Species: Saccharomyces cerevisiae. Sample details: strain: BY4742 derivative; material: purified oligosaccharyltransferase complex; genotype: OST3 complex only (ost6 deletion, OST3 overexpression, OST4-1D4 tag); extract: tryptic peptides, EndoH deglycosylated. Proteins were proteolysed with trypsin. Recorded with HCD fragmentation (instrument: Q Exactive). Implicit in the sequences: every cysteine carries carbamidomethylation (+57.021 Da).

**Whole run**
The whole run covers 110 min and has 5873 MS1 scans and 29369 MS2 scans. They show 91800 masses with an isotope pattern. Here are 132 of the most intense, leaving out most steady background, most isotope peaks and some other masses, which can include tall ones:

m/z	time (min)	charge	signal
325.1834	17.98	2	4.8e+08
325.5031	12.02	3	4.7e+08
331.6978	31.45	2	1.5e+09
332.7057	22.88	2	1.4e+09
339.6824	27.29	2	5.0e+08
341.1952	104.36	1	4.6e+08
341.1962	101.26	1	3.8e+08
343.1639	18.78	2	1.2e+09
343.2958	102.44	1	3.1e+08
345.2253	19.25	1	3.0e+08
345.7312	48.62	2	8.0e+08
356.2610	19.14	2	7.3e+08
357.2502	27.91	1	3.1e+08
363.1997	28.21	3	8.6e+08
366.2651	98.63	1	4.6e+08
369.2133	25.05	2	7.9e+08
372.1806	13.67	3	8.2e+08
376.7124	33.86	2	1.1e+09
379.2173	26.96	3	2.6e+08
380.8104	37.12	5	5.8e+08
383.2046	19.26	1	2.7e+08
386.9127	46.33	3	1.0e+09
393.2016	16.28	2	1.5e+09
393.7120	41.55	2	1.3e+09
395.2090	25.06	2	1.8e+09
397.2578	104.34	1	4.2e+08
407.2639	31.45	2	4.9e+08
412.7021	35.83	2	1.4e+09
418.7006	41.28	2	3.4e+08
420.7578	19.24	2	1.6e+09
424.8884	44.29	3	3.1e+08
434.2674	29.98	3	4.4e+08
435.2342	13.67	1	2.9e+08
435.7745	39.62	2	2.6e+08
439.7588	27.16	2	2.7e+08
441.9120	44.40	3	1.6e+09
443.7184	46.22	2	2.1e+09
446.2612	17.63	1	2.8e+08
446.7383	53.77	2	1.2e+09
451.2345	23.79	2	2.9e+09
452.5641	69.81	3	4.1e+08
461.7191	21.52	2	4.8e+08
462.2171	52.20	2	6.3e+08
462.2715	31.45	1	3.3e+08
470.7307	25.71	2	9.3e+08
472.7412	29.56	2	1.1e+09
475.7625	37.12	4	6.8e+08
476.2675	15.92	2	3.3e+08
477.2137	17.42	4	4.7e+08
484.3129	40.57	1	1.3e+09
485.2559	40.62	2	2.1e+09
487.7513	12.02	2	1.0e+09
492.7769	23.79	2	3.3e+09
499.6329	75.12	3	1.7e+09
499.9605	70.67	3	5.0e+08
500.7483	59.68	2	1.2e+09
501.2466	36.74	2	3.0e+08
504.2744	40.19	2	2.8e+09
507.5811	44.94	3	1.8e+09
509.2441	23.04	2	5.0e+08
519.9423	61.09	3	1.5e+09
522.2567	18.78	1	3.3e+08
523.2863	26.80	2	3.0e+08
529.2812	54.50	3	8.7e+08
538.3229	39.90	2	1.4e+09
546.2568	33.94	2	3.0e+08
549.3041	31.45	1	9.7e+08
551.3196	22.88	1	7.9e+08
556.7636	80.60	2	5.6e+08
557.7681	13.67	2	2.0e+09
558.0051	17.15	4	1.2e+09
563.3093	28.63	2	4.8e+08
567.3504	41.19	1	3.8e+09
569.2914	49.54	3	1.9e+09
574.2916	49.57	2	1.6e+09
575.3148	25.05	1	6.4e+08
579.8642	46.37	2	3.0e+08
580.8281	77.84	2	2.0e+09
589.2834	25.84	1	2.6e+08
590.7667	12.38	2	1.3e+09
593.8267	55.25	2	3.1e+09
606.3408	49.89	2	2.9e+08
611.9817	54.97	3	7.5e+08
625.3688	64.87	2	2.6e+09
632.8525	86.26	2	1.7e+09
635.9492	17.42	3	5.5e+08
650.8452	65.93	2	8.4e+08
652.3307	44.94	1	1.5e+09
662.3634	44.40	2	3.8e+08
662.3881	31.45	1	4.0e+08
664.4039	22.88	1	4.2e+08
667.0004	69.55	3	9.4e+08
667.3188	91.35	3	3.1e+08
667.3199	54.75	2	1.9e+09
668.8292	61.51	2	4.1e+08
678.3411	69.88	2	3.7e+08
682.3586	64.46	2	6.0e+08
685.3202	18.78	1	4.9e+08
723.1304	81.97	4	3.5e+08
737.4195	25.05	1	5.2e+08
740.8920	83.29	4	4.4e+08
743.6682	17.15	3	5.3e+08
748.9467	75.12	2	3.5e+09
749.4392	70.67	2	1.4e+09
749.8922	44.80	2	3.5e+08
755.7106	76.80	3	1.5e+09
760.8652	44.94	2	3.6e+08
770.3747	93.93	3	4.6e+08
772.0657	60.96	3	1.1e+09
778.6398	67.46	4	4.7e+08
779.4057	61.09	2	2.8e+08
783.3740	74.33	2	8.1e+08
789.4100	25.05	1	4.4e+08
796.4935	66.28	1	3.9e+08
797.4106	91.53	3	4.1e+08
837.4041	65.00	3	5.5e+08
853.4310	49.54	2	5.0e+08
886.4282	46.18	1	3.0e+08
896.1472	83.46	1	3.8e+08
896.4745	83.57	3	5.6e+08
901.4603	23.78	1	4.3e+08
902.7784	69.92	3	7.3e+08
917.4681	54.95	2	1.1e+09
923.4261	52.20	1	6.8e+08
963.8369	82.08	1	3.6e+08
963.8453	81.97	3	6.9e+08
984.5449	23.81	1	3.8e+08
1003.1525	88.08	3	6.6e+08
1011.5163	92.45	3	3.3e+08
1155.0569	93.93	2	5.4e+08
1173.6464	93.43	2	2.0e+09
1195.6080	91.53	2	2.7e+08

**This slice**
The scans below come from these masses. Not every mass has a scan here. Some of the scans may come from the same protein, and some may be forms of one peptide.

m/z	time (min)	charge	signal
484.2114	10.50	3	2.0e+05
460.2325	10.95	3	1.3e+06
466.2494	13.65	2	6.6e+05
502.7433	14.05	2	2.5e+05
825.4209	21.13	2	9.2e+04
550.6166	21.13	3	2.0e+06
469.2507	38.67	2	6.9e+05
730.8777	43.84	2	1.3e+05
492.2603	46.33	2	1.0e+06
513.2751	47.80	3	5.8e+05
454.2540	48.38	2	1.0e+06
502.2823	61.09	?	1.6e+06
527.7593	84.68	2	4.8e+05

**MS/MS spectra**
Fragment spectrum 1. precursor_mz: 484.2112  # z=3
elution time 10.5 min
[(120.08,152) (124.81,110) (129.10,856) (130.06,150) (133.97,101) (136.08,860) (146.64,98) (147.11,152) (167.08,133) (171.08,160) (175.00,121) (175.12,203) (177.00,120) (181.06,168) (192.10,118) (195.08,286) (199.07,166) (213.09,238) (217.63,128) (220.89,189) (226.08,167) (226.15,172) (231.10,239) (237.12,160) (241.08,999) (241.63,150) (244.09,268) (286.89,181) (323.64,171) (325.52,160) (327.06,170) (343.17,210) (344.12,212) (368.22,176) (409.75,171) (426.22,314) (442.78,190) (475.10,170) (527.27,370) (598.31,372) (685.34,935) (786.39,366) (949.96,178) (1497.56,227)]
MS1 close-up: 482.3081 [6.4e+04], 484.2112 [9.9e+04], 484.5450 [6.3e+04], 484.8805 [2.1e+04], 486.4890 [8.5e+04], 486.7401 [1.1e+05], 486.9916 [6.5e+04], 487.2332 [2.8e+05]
Annotated peaks:
immonium Y 136.08
y1 175.12
int(EN-H2O) 226.08
a2 231.10
b2-H2O 241.08
int(EN) 244.09
y6++ 343.17
y3 426.22
y4 527.27
y5 598.31
y6 685.34
y7 786.39
Top candidate: EEENYTSATHNR (prob. 0.99)

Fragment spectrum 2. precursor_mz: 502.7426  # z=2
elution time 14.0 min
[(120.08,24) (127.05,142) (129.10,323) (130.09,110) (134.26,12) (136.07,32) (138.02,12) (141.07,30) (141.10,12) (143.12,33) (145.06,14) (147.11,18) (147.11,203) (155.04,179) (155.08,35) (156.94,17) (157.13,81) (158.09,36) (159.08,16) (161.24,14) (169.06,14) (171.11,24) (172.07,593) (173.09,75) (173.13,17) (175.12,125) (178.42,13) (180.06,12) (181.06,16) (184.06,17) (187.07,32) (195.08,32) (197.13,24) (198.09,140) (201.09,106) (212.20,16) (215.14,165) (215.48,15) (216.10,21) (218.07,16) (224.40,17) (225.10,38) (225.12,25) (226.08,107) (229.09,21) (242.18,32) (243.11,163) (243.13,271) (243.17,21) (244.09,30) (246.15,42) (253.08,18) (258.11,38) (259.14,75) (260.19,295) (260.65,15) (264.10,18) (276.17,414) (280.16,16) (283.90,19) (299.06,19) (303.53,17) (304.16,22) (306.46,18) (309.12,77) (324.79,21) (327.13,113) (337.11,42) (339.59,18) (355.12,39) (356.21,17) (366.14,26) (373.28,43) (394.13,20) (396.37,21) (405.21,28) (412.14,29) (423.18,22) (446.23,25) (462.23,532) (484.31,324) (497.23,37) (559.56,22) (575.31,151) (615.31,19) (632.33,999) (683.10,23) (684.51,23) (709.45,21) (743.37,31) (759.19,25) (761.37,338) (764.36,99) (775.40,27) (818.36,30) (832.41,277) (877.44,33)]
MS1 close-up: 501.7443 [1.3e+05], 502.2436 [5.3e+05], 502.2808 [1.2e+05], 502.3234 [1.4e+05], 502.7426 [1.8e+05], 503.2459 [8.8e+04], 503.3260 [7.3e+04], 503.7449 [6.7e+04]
Annotated peaks:
int(GL-CO) 143.12
b2-NH3 155.04
y1-NH3 158.09
int(EG-CO) 159.08
int(EG-H2O) 169.06
int(GL) 171.11
b2 172.07
int(AE-CO) 173.09
y1 175.12
int(EG) 187.07
int(AE) 201.09
b3-H2O 225.10
b3-NH3 226.08
b3 243.11
int(AEG) 258.11
y2-NH3 259.14
y2 276.17
b4-NH3 355.12
y3 405.21
b5-NH3 412.14
y4 462.23
y5 575.31
y6-NH3 615.31
y6 632.33
y7-H2O 743.37
y7 761.37
y8 832.41
Top candidate: GNAEGLGETR isolated at M+1 (prob. 0.90)

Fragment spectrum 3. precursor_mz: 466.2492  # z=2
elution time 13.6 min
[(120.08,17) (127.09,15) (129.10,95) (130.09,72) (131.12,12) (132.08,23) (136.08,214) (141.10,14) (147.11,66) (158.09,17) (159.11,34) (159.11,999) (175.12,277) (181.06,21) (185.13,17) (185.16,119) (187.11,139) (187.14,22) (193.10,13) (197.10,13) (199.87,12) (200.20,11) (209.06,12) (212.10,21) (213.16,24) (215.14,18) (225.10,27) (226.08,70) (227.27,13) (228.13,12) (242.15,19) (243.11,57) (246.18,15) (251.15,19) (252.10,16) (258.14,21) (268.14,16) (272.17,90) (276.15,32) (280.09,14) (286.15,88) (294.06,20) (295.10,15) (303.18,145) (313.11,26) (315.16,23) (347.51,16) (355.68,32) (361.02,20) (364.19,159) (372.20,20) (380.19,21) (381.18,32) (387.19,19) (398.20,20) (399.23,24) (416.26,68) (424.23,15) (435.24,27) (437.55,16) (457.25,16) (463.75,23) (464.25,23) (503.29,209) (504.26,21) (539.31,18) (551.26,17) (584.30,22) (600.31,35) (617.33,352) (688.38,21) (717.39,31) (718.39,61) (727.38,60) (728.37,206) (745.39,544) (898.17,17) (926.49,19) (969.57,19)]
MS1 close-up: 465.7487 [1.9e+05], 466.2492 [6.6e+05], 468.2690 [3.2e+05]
Annotated peaks:
y1-NH3 158.09
a2 159.11
y1 175.12
b2 187.11
int(VQ) 228.13
int(LQ) 242.15
int(QN) 243.11
y2-NH3 286.15
y2 303.18
b3 315.16
y6-H2O++ 364.19
y3-NH3 399.23
y3 416.26
precursor-H2O++ 457.25
y4 503.29
y5-NH3 600.31
y5 617.33
y6-H2O 727.38
y6-NH3 728.37
y6 745.39
Top candidate: SVQNSLQR (prob. 0.90)

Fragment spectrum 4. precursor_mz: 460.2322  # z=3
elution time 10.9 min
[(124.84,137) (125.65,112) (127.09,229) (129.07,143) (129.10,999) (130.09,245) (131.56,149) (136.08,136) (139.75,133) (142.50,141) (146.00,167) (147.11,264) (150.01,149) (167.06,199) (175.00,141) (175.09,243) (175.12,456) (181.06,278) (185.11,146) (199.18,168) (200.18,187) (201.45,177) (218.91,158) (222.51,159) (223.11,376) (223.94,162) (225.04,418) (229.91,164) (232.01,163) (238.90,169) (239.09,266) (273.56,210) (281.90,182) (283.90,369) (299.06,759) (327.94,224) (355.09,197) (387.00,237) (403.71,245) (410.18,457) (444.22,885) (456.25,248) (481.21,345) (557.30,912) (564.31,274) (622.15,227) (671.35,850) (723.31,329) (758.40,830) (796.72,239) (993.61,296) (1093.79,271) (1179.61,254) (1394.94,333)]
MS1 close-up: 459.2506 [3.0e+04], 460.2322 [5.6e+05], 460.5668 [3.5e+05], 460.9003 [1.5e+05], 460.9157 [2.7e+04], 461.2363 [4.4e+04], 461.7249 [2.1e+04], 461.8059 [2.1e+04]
Annotated peaks: nothing assigned
Top candidate: none found

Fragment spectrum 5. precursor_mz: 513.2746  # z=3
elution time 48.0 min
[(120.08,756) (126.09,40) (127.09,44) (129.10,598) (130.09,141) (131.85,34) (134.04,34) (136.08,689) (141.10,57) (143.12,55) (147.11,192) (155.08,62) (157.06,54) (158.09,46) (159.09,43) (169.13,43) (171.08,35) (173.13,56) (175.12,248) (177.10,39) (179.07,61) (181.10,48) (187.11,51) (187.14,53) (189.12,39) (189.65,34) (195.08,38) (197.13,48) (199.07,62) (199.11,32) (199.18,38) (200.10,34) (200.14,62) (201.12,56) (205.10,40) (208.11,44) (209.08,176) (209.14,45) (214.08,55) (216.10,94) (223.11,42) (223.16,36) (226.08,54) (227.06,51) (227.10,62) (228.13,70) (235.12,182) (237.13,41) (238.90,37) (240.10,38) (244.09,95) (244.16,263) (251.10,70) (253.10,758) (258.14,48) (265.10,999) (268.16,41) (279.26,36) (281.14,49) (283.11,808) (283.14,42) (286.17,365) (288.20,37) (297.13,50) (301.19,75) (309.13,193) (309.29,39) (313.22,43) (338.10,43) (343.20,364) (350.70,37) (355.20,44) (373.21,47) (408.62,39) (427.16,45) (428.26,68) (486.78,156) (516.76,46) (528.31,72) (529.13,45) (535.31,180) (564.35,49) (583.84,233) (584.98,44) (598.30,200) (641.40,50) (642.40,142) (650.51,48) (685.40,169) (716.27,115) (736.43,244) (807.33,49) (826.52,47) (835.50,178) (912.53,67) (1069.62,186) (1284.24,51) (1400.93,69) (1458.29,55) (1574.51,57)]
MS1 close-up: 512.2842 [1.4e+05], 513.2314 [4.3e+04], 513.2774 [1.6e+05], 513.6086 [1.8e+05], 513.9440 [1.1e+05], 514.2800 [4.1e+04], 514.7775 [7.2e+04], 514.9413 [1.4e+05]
Annotated peaks:
immonium Y 136.08
y1-NH3 158.09
y1 175.12
a2 216.10
b2-H2O 226.08
b2-NH3 227.06
b2 244.09
int(TAL-H2O) 268.16
int(TAL) 286.17
y2 288.20
y8++ 486.78
y9++ 535.31
y4 564.35
y10++ 583.84
y6 736.43
y7 835.50
y9 1069.62
Top candidate: NEQPPHVTALYLR (prob. 0.99)

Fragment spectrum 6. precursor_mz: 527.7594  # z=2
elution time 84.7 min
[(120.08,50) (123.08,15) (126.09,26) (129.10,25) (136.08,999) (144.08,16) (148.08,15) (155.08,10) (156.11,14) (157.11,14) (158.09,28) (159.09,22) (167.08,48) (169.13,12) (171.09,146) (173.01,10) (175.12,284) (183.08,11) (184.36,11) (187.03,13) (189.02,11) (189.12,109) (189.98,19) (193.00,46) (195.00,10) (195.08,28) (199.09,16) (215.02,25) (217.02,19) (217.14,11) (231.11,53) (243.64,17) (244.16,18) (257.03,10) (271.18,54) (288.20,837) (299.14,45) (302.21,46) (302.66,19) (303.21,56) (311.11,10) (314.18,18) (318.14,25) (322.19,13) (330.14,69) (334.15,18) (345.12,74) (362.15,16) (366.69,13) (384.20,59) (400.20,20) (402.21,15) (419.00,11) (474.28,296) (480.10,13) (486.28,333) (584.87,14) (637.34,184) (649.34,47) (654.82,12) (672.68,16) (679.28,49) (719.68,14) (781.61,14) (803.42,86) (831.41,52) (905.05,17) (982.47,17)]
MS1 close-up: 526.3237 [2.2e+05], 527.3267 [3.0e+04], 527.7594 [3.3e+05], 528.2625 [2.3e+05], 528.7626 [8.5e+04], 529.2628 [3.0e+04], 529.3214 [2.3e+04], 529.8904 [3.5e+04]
Annotated peaks: nothing assigned
Top candidate: none found

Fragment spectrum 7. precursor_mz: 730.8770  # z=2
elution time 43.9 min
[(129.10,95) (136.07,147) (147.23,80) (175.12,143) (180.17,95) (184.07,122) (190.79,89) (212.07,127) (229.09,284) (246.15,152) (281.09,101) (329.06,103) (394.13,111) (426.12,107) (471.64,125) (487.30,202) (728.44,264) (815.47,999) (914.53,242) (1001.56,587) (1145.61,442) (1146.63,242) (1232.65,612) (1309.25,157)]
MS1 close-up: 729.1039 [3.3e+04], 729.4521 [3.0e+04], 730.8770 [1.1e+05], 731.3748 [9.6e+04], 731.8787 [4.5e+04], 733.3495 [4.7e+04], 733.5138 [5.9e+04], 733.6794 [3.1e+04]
Annotated peaks:
y1 175.12
b2-NH3 212.07
b2 229.09
y2 246.15
y4 487.30
y6 728.44
y7 815.47
y8 914.53
y9 1001.56
y11 1145.61
y12 1232.65
Top candidate: NNSGSSVSLQQLAR (prob. 0.99)

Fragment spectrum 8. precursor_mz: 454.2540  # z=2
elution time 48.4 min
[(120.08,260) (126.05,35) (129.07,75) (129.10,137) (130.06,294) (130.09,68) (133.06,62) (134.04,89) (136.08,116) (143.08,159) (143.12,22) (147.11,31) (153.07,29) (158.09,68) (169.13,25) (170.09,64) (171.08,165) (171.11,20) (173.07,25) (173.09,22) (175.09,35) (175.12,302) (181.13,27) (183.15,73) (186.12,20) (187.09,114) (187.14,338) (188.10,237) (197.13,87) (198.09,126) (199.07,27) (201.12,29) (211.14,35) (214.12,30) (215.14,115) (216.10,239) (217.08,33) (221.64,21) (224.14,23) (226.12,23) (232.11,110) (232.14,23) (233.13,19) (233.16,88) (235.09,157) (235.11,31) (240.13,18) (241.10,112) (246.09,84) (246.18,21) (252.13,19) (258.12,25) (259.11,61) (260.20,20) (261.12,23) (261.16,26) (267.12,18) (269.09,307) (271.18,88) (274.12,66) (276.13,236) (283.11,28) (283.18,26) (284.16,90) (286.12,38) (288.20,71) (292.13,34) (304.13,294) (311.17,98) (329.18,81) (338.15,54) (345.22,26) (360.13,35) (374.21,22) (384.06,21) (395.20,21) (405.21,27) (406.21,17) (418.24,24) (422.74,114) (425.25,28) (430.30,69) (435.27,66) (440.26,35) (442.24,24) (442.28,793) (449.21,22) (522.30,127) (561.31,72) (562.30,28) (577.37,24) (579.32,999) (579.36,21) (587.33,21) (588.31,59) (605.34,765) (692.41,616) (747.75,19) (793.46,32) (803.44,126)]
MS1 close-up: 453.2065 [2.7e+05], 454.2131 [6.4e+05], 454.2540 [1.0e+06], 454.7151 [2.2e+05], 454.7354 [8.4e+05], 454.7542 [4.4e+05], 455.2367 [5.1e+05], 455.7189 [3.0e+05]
Annotated peaks:
immonium F 120.08
y1-NH3 158.09
y1 175.12
a2 188.10
b2-H2O 198.09
b2-NH3 199.07
b2 216.10
y2-NH3 271.18
int(GSF-H2O) 274.12
y2 288.20
int(GSF) 292.13
b3-H2O 311.17
b3 329.18
int(LGSF) 405.21
y3-NH3 418.24
y3 435.27
y4 522.30
y5-H2O 561.31
y5-NH3 562.30
y5 579.32
y6 692.41
y7 793.46
Top candidate: NTLGSFIR (prob. 0.99)

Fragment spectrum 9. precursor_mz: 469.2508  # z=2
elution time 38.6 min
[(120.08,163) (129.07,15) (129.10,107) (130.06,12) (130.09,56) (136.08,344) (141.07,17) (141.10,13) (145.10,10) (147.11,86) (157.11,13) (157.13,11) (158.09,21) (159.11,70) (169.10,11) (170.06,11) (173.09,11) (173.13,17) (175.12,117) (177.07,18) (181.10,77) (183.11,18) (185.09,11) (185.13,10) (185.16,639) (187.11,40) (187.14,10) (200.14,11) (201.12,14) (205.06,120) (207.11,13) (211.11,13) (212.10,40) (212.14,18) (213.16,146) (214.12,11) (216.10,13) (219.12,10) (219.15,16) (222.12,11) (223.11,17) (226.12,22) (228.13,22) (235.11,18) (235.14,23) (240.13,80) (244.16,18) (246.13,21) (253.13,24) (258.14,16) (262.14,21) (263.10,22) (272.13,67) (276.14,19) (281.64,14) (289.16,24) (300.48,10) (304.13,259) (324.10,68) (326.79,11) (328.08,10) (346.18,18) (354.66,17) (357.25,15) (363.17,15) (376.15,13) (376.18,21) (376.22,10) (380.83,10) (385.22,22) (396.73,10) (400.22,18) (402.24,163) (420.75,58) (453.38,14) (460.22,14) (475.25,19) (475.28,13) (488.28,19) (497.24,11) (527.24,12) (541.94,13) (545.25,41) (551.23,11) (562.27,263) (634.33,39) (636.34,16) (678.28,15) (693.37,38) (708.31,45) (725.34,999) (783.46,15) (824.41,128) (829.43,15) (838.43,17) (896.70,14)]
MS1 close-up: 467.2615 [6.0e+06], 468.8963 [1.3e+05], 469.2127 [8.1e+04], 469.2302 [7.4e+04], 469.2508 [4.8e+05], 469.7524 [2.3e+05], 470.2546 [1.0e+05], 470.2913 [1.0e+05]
Annotated peaks:
immonium Y 136.08
y1-H2O 157.11
y1-NH3 158.09
y1 175.12
a2 185.16
int(LN-CO) 200.14
b2 213.16
int(LN) 228.13
y2-NH3 272.13
y4++ 281.64
y2 289.16
int(YC) 324.10
y5-NH3++ 354.66
y5++ 363.17
b3 376.22
y3-NH3 385.22
y3 402.24
y4-NH3 545.25
int(YCLN) 551.23
y4 562.27
y5-NH3 708.31
y5 725.34
y6 824.41
Top candidate: LVYCLNR (prob. 0.99)

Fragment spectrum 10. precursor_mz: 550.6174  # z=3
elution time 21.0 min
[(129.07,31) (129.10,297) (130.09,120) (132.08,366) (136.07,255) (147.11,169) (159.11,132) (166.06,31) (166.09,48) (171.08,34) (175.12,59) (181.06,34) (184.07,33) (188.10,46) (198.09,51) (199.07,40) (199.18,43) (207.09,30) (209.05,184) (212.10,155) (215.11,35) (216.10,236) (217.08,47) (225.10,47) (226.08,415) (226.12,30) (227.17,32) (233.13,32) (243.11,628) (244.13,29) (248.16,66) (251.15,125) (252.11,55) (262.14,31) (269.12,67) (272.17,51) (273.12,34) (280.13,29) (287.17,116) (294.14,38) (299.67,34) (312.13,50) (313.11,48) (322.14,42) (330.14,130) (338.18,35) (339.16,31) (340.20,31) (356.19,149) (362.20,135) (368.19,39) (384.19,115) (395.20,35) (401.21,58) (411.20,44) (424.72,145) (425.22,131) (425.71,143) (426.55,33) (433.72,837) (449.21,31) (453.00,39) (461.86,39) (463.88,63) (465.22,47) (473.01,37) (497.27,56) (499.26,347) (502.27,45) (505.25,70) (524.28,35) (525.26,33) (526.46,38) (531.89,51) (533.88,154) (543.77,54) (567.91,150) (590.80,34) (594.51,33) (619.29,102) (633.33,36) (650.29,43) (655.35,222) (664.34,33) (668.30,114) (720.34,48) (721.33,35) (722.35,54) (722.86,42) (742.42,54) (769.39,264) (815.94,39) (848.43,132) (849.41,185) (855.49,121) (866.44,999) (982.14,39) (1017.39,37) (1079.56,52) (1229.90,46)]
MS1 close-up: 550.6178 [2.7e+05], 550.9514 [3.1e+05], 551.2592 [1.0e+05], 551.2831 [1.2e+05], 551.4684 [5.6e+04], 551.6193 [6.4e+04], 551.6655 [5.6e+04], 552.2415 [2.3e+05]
Annotated peaks:
y1-H2O 129.10
y1-NH3 130.09
y1 147.11
int(NT-CO) 188.10
int(NT-H2O) 198.09
int(PN) 212.10
a2 215.11
int(NT) 216.10
b2-H2O 225.10
b2-NH3 226.08
b2 243.11
y2 248.16
int(HN) 252.11
int(PNG) 269.12
int(NTG) 273.12
y5++ 299.67
int(NTGG) 330.14
b3-H2O 338.18
b3-NH3 339.16
b3 356.19
y3 362.20
int(GVPN) 368.19
y8-H2O++ 424.72
y8-NH3++ 425.22
y8++ 433.72
y4 499.26
int(PNGVH) 505.25
y12++ 590.80
int(PNGVHN) 619.29
y6 655.35
b7-NH3 668.30
y7 769.39
y8-H2O 848.43
y8-NH3 849.41
y8 866.44
y11 1079.56
Top candidate: NQLNTGGVPNGVHNTK (prob. 0.99)

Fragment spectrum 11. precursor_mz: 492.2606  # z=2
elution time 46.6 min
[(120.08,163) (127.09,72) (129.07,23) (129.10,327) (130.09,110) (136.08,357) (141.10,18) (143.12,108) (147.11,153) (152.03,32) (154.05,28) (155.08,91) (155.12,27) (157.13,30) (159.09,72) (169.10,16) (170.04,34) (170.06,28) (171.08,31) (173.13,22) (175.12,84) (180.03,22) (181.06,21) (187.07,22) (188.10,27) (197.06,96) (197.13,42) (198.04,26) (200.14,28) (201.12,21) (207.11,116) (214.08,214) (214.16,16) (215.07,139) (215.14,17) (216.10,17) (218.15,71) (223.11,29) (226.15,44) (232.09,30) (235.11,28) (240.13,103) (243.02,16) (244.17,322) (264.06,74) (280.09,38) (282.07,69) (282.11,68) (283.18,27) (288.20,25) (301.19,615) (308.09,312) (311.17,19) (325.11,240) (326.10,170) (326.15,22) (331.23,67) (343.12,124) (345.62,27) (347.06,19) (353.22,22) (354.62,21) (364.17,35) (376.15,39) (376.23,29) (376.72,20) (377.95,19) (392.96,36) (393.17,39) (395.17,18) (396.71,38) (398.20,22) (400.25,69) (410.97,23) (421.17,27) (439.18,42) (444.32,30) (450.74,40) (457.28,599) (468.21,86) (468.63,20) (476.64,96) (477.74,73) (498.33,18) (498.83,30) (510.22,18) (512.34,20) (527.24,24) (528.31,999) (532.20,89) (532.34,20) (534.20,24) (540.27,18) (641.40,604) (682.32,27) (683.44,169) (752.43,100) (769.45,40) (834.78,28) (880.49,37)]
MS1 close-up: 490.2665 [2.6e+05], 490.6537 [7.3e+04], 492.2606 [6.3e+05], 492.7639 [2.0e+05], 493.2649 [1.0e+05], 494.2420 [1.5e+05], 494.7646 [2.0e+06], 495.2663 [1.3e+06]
Annotated peaks: nothing assigned
Top candidate: no peptide assigned

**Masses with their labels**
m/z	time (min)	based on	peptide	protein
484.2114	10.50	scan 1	EEENYTSATHNR	ROD1
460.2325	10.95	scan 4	unknown	-
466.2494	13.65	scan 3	SVQNSLQR	GYP1
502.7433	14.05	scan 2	GNAEGLGETR isolated at M+1	GPI12
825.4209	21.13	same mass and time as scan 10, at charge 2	NQLNTGGVPNGVHNTK	NSG1
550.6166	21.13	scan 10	NQLNTGGVPNGVHNTK	NSG1
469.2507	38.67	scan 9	LVYCLNR	COP1
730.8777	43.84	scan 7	NNSGSSVSLQQLAR	ROD1
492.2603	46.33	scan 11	unknown	-
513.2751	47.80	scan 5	NEQPPHVTALYLR	GPI12
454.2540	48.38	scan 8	NTLGSFIR	NSG1
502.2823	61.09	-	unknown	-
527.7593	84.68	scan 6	unknown	-

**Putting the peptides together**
- Scans 1 and 7: 2 peptides of Protein ROD1 (ROD1, Q02805). These scans cover residues 718-731 and 790-801 of its 837 residues.
- Scans 2 and 5: 2 peptides of N-acetylglucosaminyl-phosphatidylinositol de-N-acetylase (GPI12, P23797). These scans cover residues 96-105 and 198-210 of its 304 residues.
- Scans 8 and 10: 2 peptides of Protein NSG1 (NSG1, P38837). These scans cover residues 8-23 and 192-199 of its 291 residues.